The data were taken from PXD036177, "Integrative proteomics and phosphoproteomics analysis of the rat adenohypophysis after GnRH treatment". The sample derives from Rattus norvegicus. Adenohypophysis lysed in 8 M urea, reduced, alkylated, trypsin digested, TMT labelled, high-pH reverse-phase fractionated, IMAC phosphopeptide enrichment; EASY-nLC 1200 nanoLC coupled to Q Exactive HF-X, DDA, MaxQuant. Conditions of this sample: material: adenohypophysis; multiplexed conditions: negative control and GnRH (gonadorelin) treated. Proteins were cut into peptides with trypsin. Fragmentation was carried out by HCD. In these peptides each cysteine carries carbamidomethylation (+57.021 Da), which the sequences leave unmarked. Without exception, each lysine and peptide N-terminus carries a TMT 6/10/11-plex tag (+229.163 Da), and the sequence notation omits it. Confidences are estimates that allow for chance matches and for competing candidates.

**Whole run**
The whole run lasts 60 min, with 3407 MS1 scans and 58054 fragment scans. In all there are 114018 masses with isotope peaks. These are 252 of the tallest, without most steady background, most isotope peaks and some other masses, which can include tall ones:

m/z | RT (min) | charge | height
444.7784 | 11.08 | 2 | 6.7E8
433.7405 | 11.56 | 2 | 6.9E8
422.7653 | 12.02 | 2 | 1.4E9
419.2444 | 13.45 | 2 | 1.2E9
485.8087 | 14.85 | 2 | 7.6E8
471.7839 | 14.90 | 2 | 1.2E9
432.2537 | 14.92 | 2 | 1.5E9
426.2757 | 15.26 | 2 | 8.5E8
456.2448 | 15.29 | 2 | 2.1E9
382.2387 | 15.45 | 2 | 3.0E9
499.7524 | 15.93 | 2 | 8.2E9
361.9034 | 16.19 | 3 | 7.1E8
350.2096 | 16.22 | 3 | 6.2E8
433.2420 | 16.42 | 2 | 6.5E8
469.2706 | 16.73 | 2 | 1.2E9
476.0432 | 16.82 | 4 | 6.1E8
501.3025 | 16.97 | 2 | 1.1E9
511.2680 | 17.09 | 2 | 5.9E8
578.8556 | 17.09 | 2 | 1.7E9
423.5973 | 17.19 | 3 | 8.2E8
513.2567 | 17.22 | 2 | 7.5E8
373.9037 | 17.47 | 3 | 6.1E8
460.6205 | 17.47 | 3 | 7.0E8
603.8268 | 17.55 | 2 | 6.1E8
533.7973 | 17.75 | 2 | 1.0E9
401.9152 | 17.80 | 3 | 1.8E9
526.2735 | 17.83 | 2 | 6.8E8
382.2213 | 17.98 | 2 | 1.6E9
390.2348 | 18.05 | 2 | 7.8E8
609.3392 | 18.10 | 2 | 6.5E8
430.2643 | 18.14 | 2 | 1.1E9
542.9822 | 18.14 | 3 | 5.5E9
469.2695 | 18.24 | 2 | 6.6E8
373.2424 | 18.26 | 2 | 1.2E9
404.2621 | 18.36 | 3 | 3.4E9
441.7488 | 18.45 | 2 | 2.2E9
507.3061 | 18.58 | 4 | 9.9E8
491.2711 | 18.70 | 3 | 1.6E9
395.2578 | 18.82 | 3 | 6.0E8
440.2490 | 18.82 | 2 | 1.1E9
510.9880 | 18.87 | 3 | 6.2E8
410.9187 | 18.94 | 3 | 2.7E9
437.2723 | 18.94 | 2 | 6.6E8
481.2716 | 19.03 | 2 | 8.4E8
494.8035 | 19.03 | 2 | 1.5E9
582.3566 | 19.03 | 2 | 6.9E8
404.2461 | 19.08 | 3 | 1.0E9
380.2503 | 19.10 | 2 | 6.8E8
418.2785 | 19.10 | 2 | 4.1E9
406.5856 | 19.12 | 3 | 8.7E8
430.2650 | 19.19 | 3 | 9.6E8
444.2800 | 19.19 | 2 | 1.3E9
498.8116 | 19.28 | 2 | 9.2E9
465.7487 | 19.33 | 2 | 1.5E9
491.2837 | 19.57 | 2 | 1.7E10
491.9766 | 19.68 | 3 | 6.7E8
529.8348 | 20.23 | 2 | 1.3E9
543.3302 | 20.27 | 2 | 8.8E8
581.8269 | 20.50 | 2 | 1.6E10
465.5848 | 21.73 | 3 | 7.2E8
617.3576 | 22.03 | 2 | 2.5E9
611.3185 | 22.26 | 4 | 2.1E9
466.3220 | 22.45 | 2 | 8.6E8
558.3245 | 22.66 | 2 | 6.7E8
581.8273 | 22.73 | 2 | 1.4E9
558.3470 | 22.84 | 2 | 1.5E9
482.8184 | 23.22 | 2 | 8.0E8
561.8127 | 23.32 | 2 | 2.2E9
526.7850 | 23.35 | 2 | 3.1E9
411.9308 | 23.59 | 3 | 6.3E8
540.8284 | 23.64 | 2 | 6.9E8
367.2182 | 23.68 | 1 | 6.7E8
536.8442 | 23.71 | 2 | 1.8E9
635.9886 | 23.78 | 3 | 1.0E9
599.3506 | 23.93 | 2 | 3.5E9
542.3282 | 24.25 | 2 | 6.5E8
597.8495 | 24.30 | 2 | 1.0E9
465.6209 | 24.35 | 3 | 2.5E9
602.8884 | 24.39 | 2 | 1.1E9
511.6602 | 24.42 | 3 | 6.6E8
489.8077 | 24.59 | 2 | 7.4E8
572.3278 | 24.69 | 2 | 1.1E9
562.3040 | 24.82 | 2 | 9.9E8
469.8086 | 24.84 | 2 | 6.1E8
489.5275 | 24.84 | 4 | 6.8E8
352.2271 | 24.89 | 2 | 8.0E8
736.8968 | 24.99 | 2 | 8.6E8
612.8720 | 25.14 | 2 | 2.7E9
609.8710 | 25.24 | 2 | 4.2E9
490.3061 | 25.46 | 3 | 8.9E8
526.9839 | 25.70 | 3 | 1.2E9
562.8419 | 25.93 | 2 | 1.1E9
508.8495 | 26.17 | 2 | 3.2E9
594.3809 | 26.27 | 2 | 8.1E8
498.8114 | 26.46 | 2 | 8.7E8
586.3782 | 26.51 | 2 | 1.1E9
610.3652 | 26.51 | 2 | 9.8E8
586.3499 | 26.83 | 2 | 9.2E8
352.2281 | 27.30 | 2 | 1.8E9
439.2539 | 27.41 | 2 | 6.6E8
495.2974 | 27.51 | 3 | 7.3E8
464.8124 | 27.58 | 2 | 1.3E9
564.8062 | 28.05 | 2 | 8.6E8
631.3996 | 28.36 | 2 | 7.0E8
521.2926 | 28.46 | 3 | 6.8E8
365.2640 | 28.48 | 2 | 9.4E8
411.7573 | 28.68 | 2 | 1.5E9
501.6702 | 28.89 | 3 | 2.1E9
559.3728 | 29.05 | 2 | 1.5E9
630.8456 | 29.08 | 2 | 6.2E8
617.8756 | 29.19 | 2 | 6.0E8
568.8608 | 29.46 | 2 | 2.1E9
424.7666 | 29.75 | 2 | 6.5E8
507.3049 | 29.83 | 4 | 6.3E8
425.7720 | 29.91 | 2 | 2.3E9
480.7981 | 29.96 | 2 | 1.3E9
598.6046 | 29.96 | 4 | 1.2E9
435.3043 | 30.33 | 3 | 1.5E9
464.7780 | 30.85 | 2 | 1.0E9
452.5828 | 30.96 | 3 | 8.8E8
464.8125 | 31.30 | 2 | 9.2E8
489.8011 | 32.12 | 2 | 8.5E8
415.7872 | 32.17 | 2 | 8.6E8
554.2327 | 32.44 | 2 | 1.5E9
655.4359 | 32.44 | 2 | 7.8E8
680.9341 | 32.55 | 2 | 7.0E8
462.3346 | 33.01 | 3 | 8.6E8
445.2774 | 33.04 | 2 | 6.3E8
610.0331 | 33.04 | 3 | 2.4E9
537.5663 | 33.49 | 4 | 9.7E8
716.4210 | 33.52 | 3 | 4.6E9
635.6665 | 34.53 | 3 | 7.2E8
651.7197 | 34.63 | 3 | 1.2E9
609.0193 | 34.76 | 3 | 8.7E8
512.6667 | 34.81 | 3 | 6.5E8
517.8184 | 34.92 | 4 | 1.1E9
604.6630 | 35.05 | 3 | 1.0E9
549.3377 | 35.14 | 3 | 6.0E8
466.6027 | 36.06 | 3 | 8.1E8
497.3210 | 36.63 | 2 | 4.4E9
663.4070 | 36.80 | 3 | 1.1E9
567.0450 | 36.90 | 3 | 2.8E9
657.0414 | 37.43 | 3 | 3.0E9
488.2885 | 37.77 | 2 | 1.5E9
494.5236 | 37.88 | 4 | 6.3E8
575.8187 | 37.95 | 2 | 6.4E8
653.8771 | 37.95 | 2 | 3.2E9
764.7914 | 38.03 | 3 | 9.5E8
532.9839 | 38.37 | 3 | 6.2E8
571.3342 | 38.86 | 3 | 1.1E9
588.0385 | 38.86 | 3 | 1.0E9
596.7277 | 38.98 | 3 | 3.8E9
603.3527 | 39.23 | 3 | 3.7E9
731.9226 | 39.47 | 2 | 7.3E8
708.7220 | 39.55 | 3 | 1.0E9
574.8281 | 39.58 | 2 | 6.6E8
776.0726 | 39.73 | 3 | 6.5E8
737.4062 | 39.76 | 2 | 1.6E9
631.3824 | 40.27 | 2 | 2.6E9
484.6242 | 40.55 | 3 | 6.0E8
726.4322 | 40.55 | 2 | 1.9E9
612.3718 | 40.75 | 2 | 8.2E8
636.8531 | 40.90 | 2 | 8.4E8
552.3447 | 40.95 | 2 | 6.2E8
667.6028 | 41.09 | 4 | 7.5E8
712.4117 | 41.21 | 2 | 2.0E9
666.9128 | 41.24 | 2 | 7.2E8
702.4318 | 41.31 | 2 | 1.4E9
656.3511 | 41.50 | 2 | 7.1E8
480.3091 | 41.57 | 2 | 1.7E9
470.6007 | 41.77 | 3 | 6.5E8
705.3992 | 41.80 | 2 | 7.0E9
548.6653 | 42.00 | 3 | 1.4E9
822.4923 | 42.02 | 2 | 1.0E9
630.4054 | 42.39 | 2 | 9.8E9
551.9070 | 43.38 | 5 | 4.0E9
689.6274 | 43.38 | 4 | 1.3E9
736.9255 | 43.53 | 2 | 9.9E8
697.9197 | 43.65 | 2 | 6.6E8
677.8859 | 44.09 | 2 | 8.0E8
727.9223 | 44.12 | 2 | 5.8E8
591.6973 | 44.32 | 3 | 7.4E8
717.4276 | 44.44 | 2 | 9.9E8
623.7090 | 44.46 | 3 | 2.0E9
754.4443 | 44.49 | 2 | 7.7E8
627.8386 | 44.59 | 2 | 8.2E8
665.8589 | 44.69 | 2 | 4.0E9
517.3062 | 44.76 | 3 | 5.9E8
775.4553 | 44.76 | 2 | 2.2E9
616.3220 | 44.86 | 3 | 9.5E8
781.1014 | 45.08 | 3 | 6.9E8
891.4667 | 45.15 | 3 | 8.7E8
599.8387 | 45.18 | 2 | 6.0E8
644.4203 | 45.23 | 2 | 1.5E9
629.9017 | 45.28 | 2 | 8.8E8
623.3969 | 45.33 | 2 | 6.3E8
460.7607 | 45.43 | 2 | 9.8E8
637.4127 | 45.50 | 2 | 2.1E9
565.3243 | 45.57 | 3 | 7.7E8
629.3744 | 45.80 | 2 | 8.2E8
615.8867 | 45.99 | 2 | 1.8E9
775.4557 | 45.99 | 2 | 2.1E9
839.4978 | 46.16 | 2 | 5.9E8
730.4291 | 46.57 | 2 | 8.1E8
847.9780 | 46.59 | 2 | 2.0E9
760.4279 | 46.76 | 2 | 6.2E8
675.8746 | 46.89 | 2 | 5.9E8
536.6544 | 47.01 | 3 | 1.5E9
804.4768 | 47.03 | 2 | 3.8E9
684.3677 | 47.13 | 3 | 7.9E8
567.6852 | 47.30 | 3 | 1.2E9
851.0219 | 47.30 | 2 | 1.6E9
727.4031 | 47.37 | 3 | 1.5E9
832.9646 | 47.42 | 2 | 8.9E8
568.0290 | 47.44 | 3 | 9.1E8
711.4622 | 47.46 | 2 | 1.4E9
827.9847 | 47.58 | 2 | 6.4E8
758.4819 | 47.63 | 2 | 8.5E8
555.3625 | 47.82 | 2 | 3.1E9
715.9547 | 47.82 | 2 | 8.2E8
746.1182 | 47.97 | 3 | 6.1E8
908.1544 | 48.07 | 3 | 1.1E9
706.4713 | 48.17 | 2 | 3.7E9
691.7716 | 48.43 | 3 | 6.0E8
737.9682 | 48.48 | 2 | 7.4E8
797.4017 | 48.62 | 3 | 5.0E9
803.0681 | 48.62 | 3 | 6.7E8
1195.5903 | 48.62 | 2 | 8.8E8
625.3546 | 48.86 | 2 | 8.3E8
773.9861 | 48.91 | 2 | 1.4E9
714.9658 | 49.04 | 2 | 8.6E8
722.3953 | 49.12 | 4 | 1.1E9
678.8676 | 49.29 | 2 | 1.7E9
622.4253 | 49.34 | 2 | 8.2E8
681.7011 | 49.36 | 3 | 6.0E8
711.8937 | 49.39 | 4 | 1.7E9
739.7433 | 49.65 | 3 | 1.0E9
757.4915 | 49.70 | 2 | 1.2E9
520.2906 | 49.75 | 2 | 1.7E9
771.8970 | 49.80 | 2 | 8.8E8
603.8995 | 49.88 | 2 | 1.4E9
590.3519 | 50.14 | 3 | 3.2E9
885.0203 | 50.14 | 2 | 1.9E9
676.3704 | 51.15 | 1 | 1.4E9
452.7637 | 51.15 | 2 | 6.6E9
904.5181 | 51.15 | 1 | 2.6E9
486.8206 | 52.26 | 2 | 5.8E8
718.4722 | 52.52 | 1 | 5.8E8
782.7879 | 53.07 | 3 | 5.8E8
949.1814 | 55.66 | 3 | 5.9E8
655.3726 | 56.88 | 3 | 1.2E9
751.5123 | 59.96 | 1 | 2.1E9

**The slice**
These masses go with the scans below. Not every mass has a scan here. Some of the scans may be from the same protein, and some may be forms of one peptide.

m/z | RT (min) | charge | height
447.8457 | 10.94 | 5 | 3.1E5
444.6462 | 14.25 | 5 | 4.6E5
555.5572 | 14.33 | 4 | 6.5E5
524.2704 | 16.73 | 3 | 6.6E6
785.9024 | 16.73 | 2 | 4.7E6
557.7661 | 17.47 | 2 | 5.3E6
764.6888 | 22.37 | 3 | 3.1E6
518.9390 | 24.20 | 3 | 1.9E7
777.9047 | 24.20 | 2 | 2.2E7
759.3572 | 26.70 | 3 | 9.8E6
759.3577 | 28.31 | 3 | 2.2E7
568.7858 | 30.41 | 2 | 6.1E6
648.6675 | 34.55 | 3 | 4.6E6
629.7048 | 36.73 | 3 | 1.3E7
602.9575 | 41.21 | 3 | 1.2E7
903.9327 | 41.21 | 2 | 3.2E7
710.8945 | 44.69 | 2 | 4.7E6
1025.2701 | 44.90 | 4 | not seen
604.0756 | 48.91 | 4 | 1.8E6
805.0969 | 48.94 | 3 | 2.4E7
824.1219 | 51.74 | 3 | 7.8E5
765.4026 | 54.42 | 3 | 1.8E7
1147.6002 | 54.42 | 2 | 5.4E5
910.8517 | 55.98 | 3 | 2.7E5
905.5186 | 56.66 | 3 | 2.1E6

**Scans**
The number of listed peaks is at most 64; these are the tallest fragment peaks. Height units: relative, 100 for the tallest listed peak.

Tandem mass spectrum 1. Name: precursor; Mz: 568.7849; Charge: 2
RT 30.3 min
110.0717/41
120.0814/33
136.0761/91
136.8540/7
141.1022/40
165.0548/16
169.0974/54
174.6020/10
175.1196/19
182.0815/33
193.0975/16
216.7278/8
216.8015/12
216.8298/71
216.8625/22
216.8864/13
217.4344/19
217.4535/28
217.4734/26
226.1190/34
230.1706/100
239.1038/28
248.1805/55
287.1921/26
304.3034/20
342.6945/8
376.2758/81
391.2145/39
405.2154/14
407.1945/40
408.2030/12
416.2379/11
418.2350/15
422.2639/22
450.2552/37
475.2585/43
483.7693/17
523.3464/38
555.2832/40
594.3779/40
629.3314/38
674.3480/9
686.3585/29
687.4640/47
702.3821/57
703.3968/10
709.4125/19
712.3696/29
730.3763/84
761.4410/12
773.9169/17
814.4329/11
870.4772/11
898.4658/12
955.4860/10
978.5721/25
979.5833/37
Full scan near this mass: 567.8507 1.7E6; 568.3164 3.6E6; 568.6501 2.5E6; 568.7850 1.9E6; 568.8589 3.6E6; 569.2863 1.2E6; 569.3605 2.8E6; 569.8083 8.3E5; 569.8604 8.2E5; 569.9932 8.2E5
Fragment matches: 182.08 [y1], 239.10 [y2], 407.19 [y4], 287.19 [b1], 418.24 [b2], 475.26 [b3], 629.33 [b5], 730.38 [b6], 898.47 [b8], 955.49 [b9], 712.37 [b6-H2O], 702.38 [a6], 870.48 [a8], 226.12 [internal PAG], 136.08 [Y immonium], 230.17 [cleaved tag]
Putative IDs:
1) GMGPGTPAGY, probability 99%
Source protein: Splicing factor proline and glutamine rich (Sfpq, A0ABZ3NND6)

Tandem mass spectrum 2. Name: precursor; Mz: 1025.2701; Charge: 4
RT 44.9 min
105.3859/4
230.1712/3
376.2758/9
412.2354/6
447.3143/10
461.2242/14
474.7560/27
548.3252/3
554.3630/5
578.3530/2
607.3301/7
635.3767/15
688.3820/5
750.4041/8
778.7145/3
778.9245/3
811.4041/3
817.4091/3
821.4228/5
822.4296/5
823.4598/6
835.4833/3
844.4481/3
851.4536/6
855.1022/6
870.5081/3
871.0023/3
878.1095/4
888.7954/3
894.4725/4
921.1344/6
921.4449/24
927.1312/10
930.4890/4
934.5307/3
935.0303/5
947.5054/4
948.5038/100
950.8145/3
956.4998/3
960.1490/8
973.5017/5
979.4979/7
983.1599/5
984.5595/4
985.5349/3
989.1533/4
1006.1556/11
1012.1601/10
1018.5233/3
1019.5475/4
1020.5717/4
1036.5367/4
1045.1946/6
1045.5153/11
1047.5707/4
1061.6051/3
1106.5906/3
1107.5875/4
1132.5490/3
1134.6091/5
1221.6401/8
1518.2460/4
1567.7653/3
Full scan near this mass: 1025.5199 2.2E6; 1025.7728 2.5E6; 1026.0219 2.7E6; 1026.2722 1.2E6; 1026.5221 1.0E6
Fragment matches: 376.28 [y1], 447.31 [y2], 578.35 [y3], 635.38 [y4], 947.51 [y7], 921.44 [b6], 461.22 [b6²⁺], 688.38 [b8²⁺], 1132.55 [b17²⁺], 817.41 [b19³⁺], 855.10 [b20³⁺], 927.13 [b22³⁺], 960.15 [b23³⁺], 989.15 [b24³⁺], 930.49 [y7-NH3], 973.50 [y17-NH3²⁺], 554.36 [b3-H3PO4], 823.46 [b6-H3PO4], 412.24 [b6-H3PO4²⁺], 1019.55 [b16-H3PO4²⁺], 1518.25 [b25-NH3²⁺], 1567.77 [b26-NH3²⁺], 230.17 [cleaved tag]
Putative IDs:
1) RVS[Phospho]GPDPKPGSNCSSAQSVLSEVSSVPTNGMAK, probability 85%
2) other, probability 15%
Source protein: Ubiquitin-like modifier-activating enzyme 1 (Uba1, Q5U300)

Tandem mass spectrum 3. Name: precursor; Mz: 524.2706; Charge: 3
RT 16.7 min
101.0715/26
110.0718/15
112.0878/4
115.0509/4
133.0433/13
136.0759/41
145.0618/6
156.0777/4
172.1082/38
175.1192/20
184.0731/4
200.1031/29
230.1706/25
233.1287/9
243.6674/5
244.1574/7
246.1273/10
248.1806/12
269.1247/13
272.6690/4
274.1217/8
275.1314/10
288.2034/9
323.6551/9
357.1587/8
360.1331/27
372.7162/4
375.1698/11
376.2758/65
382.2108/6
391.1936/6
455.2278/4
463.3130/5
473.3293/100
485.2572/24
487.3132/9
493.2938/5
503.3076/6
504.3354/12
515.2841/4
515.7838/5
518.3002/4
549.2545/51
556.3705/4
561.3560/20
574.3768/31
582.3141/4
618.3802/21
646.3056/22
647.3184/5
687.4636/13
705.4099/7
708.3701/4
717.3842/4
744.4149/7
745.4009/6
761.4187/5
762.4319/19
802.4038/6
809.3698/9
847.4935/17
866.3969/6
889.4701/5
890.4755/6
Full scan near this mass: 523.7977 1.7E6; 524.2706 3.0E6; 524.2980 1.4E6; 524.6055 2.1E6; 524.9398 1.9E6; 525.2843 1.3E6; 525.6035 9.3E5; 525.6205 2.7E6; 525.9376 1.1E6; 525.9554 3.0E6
Fragment matches: 376.28 [y1], 504.34 [y2], 561.36 [y3], 618.38 [y4], 705.41 [y5], 762.43 [y6], 549.25 [b3], 646.31 [b4], 809.37 [b5], 866.40 [b6], 487.31 [y2-NH3], 244.16 [y2-NH3²⁺], 272.67 [y3-NH3²⁺], 744.41 [y6-H2O], 745.40 [y6-NH3], 372.72 [y6-H2O²⁺], 485.26 [b3-CH4SO], 101.07 [Q immonium], 136.08 [Y immonium], 230.17 [cleaved tag]
Putative IDs:
1) M[Oxidation]GDPYGSGGQK, probability 99%
Source protein: Splicing factor proline and glutamine rich (Sfpq, A0ABZ3NND6)

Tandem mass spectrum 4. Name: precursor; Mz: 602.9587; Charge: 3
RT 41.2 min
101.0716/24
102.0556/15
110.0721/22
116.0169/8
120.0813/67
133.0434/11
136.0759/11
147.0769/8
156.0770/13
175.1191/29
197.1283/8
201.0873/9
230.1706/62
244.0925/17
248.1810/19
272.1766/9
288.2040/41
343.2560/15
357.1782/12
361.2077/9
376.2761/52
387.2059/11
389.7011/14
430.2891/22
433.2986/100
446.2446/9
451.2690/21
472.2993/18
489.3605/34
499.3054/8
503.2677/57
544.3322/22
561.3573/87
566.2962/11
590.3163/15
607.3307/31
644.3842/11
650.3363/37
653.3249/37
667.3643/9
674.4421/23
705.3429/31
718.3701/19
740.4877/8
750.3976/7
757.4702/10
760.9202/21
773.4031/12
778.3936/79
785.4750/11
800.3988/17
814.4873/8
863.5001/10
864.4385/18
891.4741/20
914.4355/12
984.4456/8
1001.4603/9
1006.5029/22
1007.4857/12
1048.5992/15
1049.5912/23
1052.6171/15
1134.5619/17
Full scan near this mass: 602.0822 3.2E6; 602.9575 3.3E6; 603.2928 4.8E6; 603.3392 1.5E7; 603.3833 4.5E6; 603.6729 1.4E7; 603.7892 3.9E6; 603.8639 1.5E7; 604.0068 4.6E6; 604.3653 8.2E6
Fragment matches: 175.12 [y1], 288.20 [y2], 451.27 [y3], 566.30 [y4], 653.32 [y5], 800.40 [y6], 914.44 [y7], 1001.46 [y8], 430.29 [b2], 590.32 [b3], 705.34 [b4], 1007.49 [b7], 984.45 [y8-NH3], 120.08 [F immonium], 133.04 [C(cam) immonium], 136.08 [Y immonium], 230.17 [cleaved tag]
Putative IDs:
1) SICDTSNFSDYIR, probability 98%
Source protein: Ubiquitin-like modifier-activating enzyme 1 (Uba1, Q5U300)

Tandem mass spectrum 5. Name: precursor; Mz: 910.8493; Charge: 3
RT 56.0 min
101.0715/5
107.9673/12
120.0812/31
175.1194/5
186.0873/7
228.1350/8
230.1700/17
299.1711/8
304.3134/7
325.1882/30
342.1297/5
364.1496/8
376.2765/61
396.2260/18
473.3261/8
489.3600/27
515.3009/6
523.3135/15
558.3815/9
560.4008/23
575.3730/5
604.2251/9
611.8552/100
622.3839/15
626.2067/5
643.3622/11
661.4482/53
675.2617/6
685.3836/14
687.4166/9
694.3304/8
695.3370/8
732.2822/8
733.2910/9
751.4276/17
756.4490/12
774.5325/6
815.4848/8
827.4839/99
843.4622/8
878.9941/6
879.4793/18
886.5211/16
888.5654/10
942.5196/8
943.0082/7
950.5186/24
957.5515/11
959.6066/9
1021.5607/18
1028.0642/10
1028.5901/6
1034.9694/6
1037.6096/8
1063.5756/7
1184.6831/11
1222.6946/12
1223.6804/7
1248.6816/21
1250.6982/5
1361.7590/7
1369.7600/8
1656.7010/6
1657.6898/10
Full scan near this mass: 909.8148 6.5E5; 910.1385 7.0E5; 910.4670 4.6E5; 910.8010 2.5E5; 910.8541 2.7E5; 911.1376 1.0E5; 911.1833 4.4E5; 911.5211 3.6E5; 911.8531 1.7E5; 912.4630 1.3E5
Fragment matches: 376.28 [y1], 523.31 [y2], 622.38 [y3], 751.43 [y4], 879.48 [y5], 950.52 [y6], 1021.56 [y7], 1248.68 [y10], 1361.76 [y11], 643.36 [b5], 756.45 [b6], 827.48 [b7], 1037.61 [b9], 1222.69 [b11], 1369.76 [b12], 558.38 [y3-CH4SO], 815.48 [y5-CH4SO], 886.52 [y6-CH4SO], 957.55 [y7-CH4SO], 1184.68 [y10-CH4SO], 228.14 [internal IGG], 299.17 [internal INA], 325.19 [internal PIN], 396.23 [internal APIN], 101.07 [Q immonium], 120.08 [F immonium], 230.17 [cleaved tag]
Putative IDs:
1) VAAGDLAPINAFIGGLAAQEVM[Oxidation]K, probability 99%
Source protein: Ubiquitin-like modifier-activating enzyme 1 (Uba1, Q5U300)

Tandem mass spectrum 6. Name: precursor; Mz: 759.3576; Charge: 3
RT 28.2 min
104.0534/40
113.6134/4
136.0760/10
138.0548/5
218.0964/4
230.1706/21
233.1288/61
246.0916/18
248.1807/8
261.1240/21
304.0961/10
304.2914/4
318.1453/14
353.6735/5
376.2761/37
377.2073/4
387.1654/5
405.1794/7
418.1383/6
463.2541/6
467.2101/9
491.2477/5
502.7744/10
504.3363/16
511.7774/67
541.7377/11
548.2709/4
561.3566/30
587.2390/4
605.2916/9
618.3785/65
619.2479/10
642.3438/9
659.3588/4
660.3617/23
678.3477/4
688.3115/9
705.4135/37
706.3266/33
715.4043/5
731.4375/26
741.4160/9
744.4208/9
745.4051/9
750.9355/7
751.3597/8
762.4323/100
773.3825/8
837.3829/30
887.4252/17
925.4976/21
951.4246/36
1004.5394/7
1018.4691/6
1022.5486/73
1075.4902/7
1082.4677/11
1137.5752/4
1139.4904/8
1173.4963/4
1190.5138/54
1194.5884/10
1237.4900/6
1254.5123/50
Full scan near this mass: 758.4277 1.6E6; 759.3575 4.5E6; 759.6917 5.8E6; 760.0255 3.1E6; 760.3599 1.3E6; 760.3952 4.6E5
Relative to scan 3, this peptide measures about 705.26 Da heavier. The peaks in common include scan 3's y1, y2, y3, y4, y5 and y6. Moved by the same mass: that scan's b3 to 1254.51 (b11 here).
Fragment matches: 376.28 [y1], 504.34 [y2], 561.36 [y3], 618.38 [y4], 705.41 [y5], 762.43 [y6], 925.50 [y7], 463.25 [y7²⁺], 1022.55 [y8], 511.78 [y8²⁺], 1137.58 [y9], 1194.59 [y10], 377.21 [b1], 491.25 [b3], 548.27 [b4], 605.29 [b5], 837.38 [b7], 951.42 [b8], 1082.47 [b9], 1139.49 [b10], 1254.51 [b11], 744.42 [y6-H2O], 745.41 [y6-NH3], 1004.54 [y8-H2O], 502.77 [y8-H2O²⁺], 642.34 [b6-CH4SO], 773.38 [b7-CH4SO], 887.43 [b8-CH4SO], 1018.47 [b9-CH4SO], 1075.49 [b10-CH4SO], 1190.51 [b11-CH4SO], 1237.49 [b11-NH3], 218.10 [internal MN-CO], 233.13 [internal PY-CO], 246.09 [internal MN], 261.12 [internal PY], 304.10 [internal MGD], 318.15 [internal PYG], 405.18 [internal PYGS], 418.14 [internal NMGD], 104.05 [M immonium], 136.08 [Y immonium], 230.17 [cleaved tag]
Putative IDs:
1) M[Oxidation]GGGGTMNMGDPYGSGGQK, probability 99%
Source protein: Splicing factor proline and glutamine rich (Sfpq, A0ABZ3NND6)

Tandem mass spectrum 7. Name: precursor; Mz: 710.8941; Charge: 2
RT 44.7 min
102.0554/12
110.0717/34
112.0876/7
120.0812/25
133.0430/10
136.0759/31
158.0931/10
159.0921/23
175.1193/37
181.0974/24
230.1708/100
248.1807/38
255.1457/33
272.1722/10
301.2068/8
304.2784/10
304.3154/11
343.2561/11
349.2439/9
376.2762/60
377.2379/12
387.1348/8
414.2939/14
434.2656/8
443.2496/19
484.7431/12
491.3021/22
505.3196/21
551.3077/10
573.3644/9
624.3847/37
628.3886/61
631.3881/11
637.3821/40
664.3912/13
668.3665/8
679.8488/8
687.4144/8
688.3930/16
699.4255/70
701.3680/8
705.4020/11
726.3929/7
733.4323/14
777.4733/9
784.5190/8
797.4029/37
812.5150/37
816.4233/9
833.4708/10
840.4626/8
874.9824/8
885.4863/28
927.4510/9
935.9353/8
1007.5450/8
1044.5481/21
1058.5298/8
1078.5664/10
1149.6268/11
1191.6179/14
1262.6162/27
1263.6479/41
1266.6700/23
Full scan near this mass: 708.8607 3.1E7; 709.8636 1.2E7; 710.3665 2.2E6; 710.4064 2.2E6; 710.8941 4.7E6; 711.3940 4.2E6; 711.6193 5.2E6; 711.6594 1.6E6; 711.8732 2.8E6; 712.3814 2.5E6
Fragment matches: 175.12 [y1], 272.17 [y2], 624.38 [y6], 840.46 [y8], 1044.55 [y10], 377.24 [b1], 434.27 [b2], 668.37 [b4], 797.40 [b5], 1007.55 [b7], 1078.57 [b8], 1149.63 [b9], 158.09 [y1-NH3], 255.15 [y2-NH3], 349.24 [a1], 102.06 [E immonium], 112.09 [R-NH3 immonium], 120.08 [F immonium], 230.17 [cleaved tag]
Putative IDs:
1) FGFSEPLAAPR, probability 99%
Source protein: Ubiquitin-like modifier-activating enzyme 1 (Uba1, Q5U300)

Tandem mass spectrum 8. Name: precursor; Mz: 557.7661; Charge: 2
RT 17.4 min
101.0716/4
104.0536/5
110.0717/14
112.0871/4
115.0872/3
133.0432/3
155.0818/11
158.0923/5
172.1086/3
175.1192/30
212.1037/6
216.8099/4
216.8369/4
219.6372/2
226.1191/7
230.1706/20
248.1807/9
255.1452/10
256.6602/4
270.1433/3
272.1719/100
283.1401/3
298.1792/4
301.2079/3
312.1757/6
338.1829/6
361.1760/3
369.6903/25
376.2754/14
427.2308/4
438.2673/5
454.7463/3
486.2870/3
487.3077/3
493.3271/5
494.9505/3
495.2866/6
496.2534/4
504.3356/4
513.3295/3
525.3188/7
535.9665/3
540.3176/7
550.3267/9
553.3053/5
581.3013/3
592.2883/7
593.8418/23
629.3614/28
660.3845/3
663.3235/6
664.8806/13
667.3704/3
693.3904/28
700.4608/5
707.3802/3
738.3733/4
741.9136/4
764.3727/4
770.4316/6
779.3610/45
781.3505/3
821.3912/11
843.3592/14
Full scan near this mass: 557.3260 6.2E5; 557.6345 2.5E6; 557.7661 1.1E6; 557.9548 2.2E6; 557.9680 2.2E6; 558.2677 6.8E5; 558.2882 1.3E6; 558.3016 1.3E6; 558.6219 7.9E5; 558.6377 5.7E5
Fragment matches: no ion series assigned
Putative IDs: unassigned

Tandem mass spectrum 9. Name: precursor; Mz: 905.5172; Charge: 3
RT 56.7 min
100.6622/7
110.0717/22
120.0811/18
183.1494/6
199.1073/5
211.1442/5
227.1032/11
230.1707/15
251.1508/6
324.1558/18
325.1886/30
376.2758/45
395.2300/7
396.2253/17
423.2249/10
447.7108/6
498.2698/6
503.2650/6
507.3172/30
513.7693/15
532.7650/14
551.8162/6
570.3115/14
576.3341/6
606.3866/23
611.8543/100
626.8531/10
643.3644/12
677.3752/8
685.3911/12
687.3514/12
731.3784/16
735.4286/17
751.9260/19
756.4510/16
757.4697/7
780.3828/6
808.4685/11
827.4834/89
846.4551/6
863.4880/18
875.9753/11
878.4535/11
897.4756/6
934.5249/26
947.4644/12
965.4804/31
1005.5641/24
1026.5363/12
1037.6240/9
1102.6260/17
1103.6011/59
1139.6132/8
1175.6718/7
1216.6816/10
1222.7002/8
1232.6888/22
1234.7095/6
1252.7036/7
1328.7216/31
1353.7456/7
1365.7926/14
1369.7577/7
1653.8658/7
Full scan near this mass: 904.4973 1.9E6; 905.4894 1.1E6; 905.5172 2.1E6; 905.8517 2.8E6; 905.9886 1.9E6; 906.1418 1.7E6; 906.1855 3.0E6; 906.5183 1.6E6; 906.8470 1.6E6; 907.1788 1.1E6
Compared with scan 5, the neutral mass is about 16.00 Da lighter. Recurring here: scan 5's b5, b6, b7, b9, b11, b12 and y1. Moved by the same mass: scan 5's y2 to 507.32, y3 to 606.39, y4 to 735.43, y5 to 863.49, y6 to 934.52.
Fragment matches: 376.28 [y1], 507.32 [y2], 606.39 [y3], 735.43 [y4], 863.49 [y5], 934.52 [y6], 1005.56 [y7], 1175.67 [y9], 1232.69 [y10], 643.36 [b5], 756.45 [b6], 827.48 [b7], 1037.62 [b9], 1222.70 [b11], 1369.76 [b12], 846.46 [y5-NH3], 325.19 [internal PIN], 396.23 [internal APIN], 120.08 [F immonium], 230.17 [cleaved tag]
Putative IDs:
1) VAAGDLAPINAFIGGLAAQEVMK, probability 99%
Source protein: Ubiquitin-like modifier-activating enzyme 1 (Uba1, Q5U300)

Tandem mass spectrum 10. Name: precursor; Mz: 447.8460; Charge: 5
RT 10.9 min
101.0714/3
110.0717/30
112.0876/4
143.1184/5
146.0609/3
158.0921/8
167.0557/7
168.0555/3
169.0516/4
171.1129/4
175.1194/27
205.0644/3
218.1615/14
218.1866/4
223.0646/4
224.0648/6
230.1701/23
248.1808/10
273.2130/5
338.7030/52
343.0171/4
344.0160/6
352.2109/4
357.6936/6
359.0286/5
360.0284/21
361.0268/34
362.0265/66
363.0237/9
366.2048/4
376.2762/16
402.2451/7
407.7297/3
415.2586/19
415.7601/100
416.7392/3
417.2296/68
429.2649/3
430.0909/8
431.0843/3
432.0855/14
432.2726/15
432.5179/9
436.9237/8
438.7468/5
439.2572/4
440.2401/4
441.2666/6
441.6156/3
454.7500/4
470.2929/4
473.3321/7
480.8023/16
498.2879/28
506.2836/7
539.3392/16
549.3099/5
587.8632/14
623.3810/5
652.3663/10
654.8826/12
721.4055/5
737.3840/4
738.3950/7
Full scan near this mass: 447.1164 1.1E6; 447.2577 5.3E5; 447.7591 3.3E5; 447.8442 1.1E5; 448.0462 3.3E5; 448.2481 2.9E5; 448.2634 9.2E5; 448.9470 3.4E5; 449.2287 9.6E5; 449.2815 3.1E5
Fragment matches: 175.12 [y1], 506.28 [y4], 432.27 [y5²⁺], 480.80 [y6²⁺], 654.88 [y10²⁺], 436.92 [y10³⁺], 441.27 [b3], 498.29 [b4], 652.37 [b6], 158.09 [y1-NH3], 470.29 [a4], 110.07 [H immonium], 112.09 [R-NH3 immonium], 230.17 [cleaved tag]
Putative IDs:
1) PGGGPGM[Oxidation]GAPGGHPKPPHR, probability 65%
2) PGGGP[Oxidation]GMGAPGGHPKPPHR, probability 10%
3) PGGGPGMGAP[Oxidation]GGHPKPPHR, probability 10%
The doubt is over which residue is modified.
Source protein: Splicing factor proline and glutamine rich (Sfpq, A0ABZ3NND6)

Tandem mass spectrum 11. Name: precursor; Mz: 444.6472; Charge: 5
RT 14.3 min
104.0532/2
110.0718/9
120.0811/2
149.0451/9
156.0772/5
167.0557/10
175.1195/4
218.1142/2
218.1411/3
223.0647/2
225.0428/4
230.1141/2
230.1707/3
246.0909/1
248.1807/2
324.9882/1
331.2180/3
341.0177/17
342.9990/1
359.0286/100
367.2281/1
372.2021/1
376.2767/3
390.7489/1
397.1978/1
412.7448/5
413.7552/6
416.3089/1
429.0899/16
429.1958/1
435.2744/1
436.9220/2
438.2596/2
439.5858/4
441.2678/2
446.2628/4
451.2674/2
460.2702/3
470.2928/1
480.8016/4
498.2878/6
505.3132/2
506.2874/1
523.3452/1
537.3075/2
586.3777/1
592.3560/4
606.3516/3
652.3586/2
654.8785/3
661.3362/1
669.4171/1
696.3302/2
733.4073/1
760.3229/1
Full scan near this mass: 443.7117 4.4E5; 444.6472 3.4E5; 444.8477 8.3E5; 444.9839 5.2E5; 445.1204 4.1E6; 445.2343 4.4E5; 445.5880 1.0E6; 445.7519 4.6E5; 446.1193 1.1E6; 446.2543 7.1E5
Fragment matches: 175.12 [y1], 506.29 [y4], 480.80 [y6²⁺], 606.35 [y9²⁺], 654.88 [y10²⁺], 436.92 [y10³⁺], 441.27 [b3], 498.29 [b4], 652.36 [b6], 470.29 [a4], 104.05 [M immonium], 110.07 [H immonium], 230.17 [cleaved tag]
Putative IDs:
1) PGGGPGMGAPGGHPKPPHR, probability 90%
Source protein: Splicing factor proline and glutamine rich (Sfpq, A0ABZ3NND6)

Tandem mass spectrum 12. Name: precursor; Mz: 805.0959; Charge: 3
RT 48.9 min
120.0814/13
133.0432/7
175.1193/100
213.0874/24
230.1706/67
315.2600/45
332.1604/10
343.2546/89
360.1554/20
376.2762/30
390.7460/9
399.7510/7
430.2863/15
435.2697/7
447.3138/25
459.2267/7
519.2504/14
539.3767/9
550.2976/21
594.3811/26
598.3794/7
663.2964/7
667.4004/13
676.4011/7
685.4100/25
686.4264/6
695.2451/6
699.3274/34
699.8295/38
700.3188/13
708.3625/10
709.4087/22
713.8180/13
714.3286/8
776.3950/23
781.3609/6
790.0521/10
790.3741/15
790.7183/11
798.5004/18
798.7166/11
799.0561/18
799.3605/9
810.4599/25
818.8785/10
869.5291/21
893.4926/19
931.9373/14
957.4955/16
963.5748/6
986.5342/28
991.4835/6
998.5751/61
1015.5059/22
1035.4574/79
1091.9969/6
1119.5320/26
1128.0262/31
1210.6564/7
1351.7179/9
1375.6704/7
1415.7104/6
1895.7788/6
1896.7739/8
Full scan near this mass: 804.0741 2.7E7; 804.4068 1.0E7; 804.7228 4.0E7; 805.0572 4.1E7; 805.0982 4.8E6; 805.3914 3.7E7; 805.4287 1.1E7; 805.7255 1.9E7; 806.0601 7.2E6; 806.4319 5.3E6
Fragment matches: 376.28 [y1], 447.31 [y2], 594.38 [y3], 709.41 [y4], 810.46 [y5], 957.50 [y6], 1415.71 [y10], 708.36 [y10²⁺], 430.29 [b2], 598.38 [b4], 685.41 [b5], 798.50 [b6], 869.53 [b7], 998.58 [b8], 1210.66 [b10], 893.49 [y6-CH4SO], 1351.72 [y10-CH4SO], 667.40 [b5-H2O], 360.16 [internal PDF], 459.23 [internal PDFV], 120.08 [F immonium], 230.17 [cleaved tag]
Putative IDs:
1) SLPASLAEPDFVM[Oxidation]TDFAK, probability 98%
Source protein: Ubiquitin-like modifier-activating enzyme 1 (Uba1, Q5U300)

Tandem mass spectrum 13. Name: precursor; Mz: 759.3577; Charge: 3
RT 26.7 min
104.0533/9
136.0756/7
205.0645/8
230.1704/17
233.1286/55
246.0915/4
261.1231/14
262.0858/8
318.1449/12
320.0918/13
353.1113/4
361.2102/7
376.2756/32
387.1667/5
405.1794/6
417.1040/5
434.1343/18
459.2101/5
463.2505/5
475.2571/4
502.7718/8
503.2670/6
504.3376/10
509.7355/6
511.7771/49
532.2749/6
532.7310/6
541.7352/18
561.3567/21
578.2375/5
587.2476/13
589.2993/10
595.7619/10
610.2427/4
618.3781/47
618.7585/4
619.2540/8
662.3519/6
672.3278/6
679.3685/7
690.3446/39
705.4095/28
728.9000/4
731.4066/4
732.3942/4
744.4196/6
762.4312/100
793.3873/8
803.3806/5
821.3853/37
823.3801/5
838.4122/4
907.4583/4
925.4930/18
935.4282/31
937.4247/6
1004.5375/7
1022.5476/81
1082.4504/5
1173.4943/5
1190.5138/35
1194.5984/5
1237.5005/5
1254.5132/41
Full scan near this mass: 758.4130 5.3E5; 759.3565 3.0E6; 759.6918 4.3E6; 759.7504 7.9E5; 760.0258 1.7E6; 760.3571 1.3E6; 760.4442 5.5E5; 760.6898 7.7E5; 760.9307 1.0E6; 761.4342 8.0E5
The same precursor as scan 6, but 2 min earlier. A modification may sit on another residue here, which would move the fragments between the two sites. Shared peaks include scan 6's y4, y5, y6, y7, y7²⁺, y8, y8²⁺ and y10.
Fragment matches: 376.28 [y1], 504.34 [y2], 561.36 [y3], 618.38 [y4], 705.41 [y5], 762.43 [y6], 925.49 [y7], 463.25 [y7²⁺], 1022.55 [y8], 511.78 [y8²⁺], 1194.60 [y10], 361.21 [b1], 475.26 [b3], 532.27 [b4], 589.30 [b5], 690.34 [b6], 821.39 [b7], 935.43 [b8], 1254.51 [b11], 744.42 [y6-H2O], 1004.54 [y8-H2O], 502.77 [y8-H2O²⁺], 503.27 [y8-NH3²⁺], 672.33 [b6-H2O], 803.38 [b7-H2O], 1190.51 [b11-CH4SO], 662.35 [a6], 793.39 [a7], 205.06 [internal M[Oxidation]G], 233.13 [internal PY-CO], 246.09 [internal MN], 261.12 [internal PY], 262.09 [internal NM[Oxidation]], 318.14 [internal PYG], 320.09 [internal M[Oxidation]GD], 405.18 [internal PYGS], 434.13 [internal NM[Oxidation]GD], 104.05 [M immonium], 136.08 [Y immonium], 230.17 [cleaved tag]
Putative IDs:
1) MGGGGTMNM[Oxidation]GDPYGSGGQK, probability 99%
Source protein: Splicing factor proline and glutamine rich (Sfpq, A0ABZ3NND6)

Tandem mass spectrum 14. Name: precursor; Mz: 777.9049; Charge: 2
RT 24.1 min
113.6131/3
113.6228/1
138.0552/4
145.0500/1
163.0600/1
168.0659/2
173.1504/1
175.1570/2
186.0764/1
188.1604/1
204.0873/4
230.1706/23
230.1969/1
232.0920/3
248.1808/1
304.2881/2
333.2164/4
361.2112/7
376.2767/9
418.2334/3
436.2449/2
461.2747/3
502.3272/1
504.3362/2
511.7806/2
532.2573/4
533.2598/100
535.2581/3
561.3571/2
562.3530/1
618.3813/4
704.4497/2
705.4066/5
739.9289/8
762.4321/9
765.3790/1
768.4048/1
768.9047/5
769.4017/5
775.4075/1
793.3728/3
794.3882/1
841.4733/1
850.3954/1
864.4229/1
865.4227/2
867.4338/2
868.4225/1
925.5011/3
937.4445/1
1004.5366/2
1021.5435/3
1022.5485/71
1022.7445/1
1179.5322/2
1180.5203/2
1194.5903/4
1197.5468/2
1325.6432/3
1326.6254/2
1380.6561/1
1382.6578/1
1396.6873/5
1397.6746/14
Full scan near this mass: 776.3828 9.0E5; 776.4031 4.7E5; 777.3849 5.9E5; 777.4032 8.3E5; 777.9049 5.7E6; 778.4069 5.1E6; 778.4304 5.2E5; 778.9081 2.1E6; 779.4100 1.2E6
Relative to scan 3, the neutral mass is about 15.99 Da lighter. The peaks in common include scan 3's y1, y2, y3, y4, y5 and y6. Moved by the same mass: that scan's b3 to 533.26, b5 to 793.37, b6 to 850.40.
Fragment matches: 376.28 [y1], 504.34 [y2], 561.36 [y3], 618.38 [y4], 705.41 [y5], 762.43 [y6], 925.50 [y7], 1022.55 [y8], 511.78 [y8²⁺], 1194.59 [y10], 361.21 [b1], 418.23 [b2], 533.26 [b3], 793.37 [b5], 850.40 [b6], 1179.53 [b10], 1004.54 [y8-H2O], 333.22 [a1], 765.38 [a5], 768.90 [prec-H2O²⁺], 769.40 [prec-NH3²⁺], 230.17 [cleaved tag]
Putative IDs:
1) MGDPYGSGGQK, probability 99%
Source protein: Splicing factor proline and glutamine rich (Sfpq, A0ABZ3NND6)

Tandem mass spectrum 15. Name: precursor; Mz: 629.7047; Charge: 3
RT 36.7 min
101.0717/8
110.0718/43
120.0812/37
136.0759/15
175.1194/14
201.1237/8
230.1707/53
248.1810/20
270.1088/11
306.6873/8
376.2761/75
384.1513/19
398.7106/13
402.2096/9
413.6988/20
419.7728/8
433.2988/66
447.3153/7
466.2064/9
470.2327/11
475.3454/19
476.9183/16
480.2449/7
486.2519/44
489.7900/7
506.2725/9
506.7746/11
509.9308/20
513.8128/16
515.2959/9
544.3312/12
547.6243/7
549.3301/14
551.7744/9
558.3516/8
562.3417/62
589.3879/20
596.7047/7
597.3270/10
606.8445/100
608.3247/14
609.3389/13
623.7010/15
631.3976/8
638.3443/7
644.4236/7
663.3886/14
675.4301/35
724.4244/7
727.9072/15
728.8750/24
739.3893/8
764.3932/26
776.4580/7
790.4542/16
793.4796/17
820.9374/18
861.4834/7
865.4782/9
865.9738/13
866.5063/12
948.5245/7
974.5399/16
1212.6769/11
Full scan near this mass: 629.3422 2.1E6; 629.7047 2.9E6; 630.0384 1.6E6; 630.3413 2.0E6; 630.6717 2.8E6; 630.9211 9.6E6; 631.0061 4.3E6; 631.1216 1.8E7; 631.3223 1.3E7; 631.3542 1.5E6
Fragment matches: 376.28 [y1], 433.30 [y2], 562.34 [y3], 675.43 [y4], 790.45 [y5], 861.48 [y6], 948.52 [y7], 306.69 [b3²⁺], 419.77 [b5²⁺], 513.81 [b7²⁺], 549.33 [b8²⁺], 1212.68 [b9], 606.84 [b9²⁺], 663.39 [b10²⁺], 727.91 [b11²⁺], 544.33 [y3-H2O], 623.70 [prec-H2O³⁺], 230.17 [cleaved tag]
Putative IDs:
1) RPELLTSADLEGK, probability 98%
Source protein: Protein arginine N-methyltransferase 7 (Prmt7, Q5U4E8)

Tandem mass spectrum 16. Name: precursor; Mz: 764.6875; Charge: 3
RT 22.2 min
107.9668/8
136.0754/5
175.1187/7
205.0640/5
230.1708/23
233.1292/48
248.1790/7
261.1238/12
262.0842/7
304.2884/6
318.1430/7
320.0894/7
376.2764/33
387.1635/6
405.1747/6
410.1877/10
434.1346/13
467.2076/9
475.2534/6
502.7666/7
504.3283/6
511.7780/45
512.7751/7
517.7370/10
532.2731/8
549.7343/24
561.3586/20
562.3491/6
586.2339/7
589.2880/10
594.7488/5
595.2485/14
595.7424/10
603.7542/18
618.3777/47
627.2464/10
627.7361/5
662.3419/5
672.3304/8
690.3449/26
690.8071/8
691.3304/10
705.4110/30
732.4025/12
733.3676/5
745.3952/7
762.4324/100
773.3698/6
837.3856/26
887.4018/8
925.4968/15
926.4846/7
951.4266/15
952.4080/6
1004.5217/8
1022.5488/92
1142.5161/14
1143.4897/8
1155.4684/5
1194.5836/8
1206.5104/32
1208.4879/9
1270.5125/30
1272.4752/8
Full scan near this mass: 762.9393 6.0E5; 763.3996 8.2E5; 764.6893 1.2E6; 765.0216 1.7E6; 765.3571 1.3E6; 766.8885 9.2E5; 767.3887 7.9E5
Against scan 13, this peptide measures about 15.99 Da heavier. Shared peaks include scan 13's y3, y4, y5, y6, y7, y8, y8²⁺ and y10. Shifted by that mass: that scan's b7 to 837.39, b8 to 951.43, b11 to 1270.51.
Fragment matches: 376.28 [y1], 504.33 [y2], 561.36 [y3], 618.38 [y4], 705.41 [y5], 762.43 [y6], 925.50 [y7], 1022.55 [y8], 511.78 [y8²⁺], 1194.58 [y10], 475.25 [b3], 532.27 [b4], 589.29 [b5], 690.34 [b6], 837.39 [b7], 951.43 [b8], 1155.47 [b10], 1270.51 [b11], 745.40 [y6-NH3], 502.77 [y8-H2O²⁺], 672.33 [b6-H2O], 1206.51 [b11-CH4SO], 205.06 [internal M[Oxidation]G], 233.13 [internal PY-CO], 261.12 [internal PY], 262.08 [internal M[Oxidation]N], 318.14 [internal PYG], 320.09 [internal M[Oxidation]GD], 405.17 [internal PYGS], 434.13 [internal NM[Oxidation]GD], 136.08 [Y immonium], 230.17 [cleaved tag]
Putative IDs:
1) MGGGGTM[Oxidation]NM[Oxidation]GDPYGSGGQK, probability 99%
Source protein: Splicing factor proline and glutamine rich (Sfpq, A0ABZ3NND6)

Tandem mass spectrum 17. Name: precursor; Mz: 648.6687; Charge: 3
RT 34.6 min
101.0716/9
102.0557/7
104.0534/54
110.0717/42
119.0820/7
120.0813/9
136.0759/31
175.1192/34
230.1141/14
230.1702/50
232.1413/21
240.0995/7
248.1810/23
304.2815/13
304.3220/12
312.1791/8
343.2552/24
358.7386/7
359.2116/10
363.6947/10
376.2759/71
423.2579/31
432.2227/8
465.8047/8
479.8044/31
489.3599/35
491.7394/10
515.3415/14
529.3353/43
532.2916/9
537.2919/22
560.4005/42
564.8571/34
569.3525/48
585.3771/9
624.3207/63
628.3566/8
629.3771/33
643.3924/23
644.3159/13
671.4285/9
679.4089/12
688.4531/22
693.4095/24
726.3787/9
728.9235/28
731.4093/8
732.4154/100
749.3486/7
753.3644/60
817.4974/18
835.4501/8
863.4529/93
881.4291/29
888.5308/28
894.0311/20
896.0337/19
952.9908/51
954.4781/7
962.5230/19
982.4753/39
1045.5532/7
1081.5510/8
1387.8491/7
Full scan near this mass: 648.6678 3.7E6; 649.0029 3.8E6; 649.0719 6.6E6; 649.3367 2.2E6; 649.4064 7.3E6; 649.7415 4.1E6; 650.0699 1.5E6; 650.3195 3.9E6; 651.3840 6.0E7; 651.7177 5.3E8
Fragment matches: 175.12 [y1], 312.18 [y2], 537.29 [y5], 624.32 [y6], 753.36 [y7], 881.43 [y8], 982.48 [y9], 491.74 [y9²⁺], 1081.55 [y10], 343.26 [b1], 569.35 [b3], 732.42 [b4], 863.45 [b5], 962.52 [b6], 1045.55 [b7-H2O], 230.11 [internal TQ], 101.07 [Q immonium], 102.06 [E immonium], 104.05 [M immonium], 110.07 [H immonium], 136.08 [Y immonium], 230.17 [cleaved tag]
Putative IDs:
1) LPEYMVTQESGPAHR, probability 99%
Source protein: RISC-loading complex subunit TARBP2 (Tarbp2, Q3SWU0)

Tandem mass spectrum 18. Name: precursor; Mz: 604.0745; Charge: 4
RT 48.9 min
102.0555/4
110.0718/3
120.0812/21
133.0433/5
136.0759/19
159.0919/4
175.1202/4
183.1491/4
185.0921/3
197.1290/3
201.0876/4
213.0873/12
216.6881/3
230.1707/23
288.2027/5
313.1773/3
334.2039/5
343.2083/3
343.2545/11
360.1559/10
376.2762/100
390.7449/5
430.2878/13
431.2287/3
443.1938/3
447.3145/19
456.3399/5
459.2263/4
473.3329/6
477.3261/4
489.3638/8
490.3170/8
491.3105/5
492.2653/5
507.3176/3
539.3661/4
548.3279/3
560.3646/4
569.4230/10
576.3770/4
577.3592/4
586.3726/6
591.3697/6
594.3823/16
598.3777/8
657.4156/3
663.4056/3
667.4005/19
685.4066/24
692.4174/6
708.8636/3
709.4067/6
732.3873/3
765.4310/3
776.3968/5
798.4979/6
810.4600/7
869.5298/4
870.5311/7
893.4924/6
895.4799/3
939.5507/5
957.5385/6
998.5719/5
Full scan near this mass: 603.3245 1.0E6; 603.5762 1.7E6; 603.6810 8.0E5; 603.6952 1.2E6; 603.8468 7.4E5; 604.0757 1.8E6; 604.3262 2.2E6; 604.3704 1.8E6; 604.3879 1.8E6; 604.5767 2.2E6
Same neutral mass as scan 12, in a different charge state and at about the same time. The peaks in common include that scan's b6, b7, b8, y1, y2, y3, y4 and y5.
Fragment matches: 376.28 [y1], 447.31 [y2], 594.38 [y3], 709.41 [y4], 810.46 [y5], 430.29 [b2], 598.38 [b4], 685.41 [b5], 798.50 [b6], 869.53 [b7], 998.57 [b8], 577.36 [y3-NH3], 893.49 [y6-CH4SO], 667.40 [b5-H2O], 657.42 [a5], 185.09 [internal PD-CO], 201.09 [internal AE], 213.09 [internal PD], 360.16 [internal PDF], 459.23 [internal PDFV], 102.06 [E immonium], 120.08 [F immonium], 230.17 [cleaved tag]
Putative IDs:
1) SLPASLAEPDFVM[Oxidation]TDFAK, probability 98%
Source protein: Ubiquitin-like modifier-activating enzyme 1 (Uba1, Q5U300)
Probably co-isolated: LIIWDSYTTNK, 3+, precursor 604.68. Ions: 456.34 [b2], 490.32 [y2], 569.42 [b3], 591.37 [y3], 692.42 [y4], 870.53 [b5]

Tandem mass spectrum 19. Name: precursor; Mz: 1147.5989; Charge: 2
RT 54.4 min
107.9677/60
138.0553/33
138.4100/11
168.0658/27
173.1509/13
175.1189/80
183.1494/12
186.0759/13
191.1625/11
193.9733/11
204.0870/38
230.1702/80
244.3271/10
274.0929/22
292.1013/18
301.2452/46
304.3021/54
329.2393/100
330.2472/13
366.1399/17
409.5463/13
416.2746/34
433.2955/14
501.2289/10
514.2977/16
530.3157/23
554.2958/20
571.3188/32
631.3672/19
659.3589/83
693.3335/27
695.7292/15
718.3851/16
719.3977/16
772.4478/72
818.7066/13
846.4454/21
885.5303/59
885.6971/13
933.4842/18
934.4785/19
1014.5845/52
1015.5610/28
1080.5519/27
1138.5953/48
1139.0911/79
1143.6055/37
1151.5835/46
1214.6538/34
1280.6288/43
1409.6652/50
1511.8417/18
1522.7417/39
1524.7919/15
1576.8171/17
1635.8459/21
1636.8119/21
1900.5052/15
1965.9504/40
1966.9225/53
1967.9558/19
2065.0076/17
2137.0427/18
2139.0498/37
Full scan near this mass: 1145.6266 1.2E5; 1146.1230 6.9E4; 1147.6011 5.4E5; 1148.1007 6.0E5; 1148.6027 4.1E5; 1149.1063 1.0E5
Fragment matches: 175.12 [y1], 514.30 [y4], 571.32 [y5], 718.39 [y6], 846.45 [y7], 933.48 [y8], 1080.55 [y9], 1151.58 [y10], 1280.63 [y11], 1409.67 [y12], 1522.74 [y13], 1635.85 [y14], 1965.95 [y17], 329.24 [b1], 416.27 [b2], 530.32 [b3], 659.36 [b4], 772.45 [b5], 885.53 [b6], 1014.58 [b7], 1143.61 [b8], 1214.65 [b9], 1576.82 [b12], 554.30 [y5-NH3], 301.25 [a1], 631.37 [a4], 1138.60 [prec-H2O²⁺], 1139.09 [prec-NH3²⁺], 230.17 [cleaved tag]
Putative IDs:
1) VSNELLEEAFSQFGPIER, probability 99%
Source protein: Splicing factor proline and glutamine rich (Sfpq, A0ABZ3NND6)

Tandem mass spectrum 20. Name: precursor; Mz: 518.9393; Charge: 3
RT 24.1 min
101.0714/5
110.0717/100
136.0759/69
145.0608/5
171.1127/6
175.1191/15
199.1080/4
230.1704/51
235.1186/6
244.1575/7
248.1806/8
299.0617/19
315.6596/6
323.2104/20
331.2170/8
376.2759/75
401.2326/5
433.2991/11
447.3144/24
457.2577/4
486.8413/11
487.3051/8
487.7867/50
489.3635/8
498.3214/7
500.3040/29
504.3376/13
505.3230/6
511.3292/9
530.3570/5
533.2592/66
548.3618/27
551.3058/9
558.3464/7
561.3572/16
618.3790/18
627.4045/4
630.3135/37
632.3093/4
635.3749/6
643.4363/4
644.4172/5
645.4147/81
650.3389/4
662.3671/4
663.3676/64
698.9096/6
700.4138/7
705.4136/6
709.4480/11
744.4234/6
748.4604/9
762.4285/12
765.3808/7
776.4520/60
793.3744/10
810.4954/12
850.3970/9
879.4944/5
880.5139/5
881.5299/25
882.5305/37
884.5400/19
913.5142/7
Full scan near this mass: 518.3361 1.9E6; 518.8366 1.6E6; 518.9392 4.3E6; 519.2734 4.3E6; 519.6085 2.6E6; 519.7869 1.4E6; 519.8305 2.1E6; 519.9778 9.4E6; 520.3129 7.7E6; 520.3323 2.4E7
The same neutral mass as scan 14, in a different charge state and at about the same time. Shared peaks include scan 14's b5, b6, y1, y2, y3, y4, y5 and y6.
Fragment matches: 376.28 [y1], 504.34 [y2], 561.36 [y3], 618.38 [y4], 705.41 [y5], 762.43 [y6], 533.26 [b3], 630.31 [b4], 793.37 [b5], 850.40 [b6], 487.31 [y2-NH3], 244.16 [y2-NH3²⁺], 744.42 [y6-H2O], 765.38 [a5], 101.07 [Q immonium], 136.08 [Y immonium], 230.17 [cleaved tag]
Putative IDs:
1) MGDPYGSGGQK, probability 99%
Source protein: Splicing factor proline and glutamine rich (Sfpq, A0ABZ3NND6)

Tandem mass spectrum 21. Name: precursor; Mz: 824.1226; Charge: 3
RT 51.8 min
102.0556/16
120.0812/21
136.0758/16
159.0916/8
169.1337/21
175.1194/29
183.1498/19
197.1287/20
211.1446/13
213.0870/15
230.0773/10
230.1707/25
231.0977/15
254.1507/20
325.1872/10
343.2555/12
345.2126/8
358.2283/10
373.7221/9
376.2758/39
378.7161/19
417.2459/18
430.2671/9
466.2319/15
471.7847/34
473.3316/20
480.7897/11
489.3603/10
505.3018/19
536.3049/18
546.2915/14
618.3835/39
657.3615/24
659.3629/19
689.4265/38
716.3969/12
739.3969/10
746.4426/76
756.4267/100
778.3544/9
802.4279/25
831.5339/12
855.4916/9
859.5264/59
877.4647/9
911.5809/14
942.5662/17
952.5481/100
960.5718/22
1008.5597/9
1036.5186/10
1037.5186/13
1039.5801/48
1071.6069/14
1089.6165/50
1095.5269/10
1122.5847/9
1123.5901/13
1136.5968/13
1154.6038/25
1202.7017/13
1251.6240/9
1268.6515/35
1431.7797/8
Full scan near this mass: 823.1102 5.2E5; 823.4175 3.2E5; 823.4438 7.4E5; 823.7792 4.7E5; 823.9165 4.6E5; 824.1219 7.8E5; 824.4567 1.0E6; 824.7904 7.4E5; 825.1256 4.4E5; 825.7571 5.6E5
Fragment matches: 175.12 [y1], 417.25 [y3], 546.29 [y4], 756.43 [y6], 378.72 [y6²⁺], 855.49 [y7], 952.55 [y8], 1039.58 [y9], 1154.60 [y10], 1268.65 [y11], 358.23 [b1], 505.30 [b2], 618.38 [b3], 689.43 [b4], 746.44 [b5], 859.53 [b6], 960.57 [b7], 1089.62 [b8], 1202.70 [b9], 1431.78 [b11], 739.40 [y6-NH3], 1136.60 [y10-H2O], 1251.62 [y11-NH3], 942.57 [b7-H2O], 1071.61 [b8-H2O], 831.53 [a6], 169.13 [internal PV-CO], 183.15 [internal PL-CO], 197.13 [internal PV], 211.14 [internal PL], 213.09 [internal TE-H2O], 230.08 [internal ND], 231.10 [internal TE], 536.30 [internal PVPLE], 102.06 [E immonium], 120.08 [F immonium], 230.17 [cleaved tag]
Putative IDs:
1) QFIAGLTELNDSPVPLELER, probability 99%
Source protein: Syntaxin binding protein 5L (Stxbp5l, A0ABK0LEH5)

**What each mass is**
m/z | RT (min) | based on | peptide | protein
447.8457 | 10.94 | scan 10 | PGGGPGM[Oxidation]GAPGGHPKPPHR (site uncertain) | Sfpq
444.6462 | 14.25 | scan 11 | PGGGPGMGAPGGHPKPPHR | Sfpq
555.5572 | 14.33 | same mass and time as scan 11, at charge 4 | PGGGPGMGAPGGHPKPPHR | Sfpq
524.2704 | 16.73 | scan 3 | M[Oxidation]GDPYGSGGQK | Sfpq
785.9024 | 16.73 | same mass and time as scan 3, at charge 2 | M[Oxidation]GDPYGSGGQK | Sfpq
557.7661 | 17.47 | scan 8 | unassigned | -
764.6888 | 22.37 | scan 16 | MGGGGTM[Oxidation]NM[Oxidation]GDPYGSGGQK | Sfpq
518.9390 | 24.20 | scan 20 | MGDPYGSGGQK | Sfpq
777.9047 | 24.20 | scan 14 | MGDPYGSGGQK | Sfpq
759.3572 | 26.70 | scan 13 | MGGGGTMNM[Oxidation]GDPYGSGGQK | Sfpq
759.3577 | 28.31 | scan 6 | M[Oxidation]GGGGTMNMGDPYGSGGQK | Sfpq
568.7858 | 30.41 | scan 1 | GMGPGTPAGY | Sfpq
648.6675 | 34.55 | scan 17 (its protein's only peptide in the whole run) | LPEYMVTQESGPAHR | Tarbp2 (rests on one peptide)
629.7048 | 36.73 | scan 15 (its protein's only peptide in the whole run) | RPELLTSADLEGK | Prmt7 (rests on one peptide)
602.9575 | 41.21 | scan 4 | SICDTSNFSDYIR | Uba1
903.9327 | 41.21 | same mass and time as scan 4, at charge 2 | SICDTSNFSDYIR | Uba1
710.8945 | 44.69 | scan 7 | FGFSEPLAAPR | Uba1
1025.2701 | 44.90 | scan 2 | RVS[Phospho]GPDPKPGSNCSSAQSVLSEVSSVPTNGMAK | Uba1
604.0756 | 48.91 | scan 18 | SLPASLAEPDFVM[Oxidation]TDFAK | Uba1
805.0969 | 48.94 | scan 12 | SLPASLAEPDFVM[Oxidation]TDFAK | Uba1
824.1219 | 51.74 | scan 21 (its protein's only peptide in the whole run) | QFIAGLTELNDSPVPLELER | Stxbp5l (rests on one peptide)
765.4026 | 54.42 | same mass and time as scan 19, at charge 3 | VSNELLEEAFSQFGPIER | Sfpq
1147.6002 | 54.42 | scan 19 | VSNELLEEAFSQFGPIER | Sfpq
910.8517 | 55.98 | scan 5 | VAAGDLAPINAFIGGLAAQEVM[Oxidation]K | Uba1
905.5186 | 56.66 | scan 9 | VAAGDLAPINAFIGGLAAQEVMK | Uba1

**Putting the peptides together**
- Scans 1, 3, 6, 10, 11, 13, 14, 16, 19 and 20: 5 peptides of Splicing factor proline and glutamine rich (Sfpq, A0ABZ3NND6). These scans cover residues 231-249, 395-412, 625-643 and 695-704 of its 720 residues.
- Scans 2, 4, 5, 7, 9, 12 and 18: 5 peptides of Ubiquitin-like modifier-activating enzyme 1 (Uba1, Q5U300). These scans cover residues 11-43, 276-288, 305-322, 389-411 and 934-944 of its 1058 residues.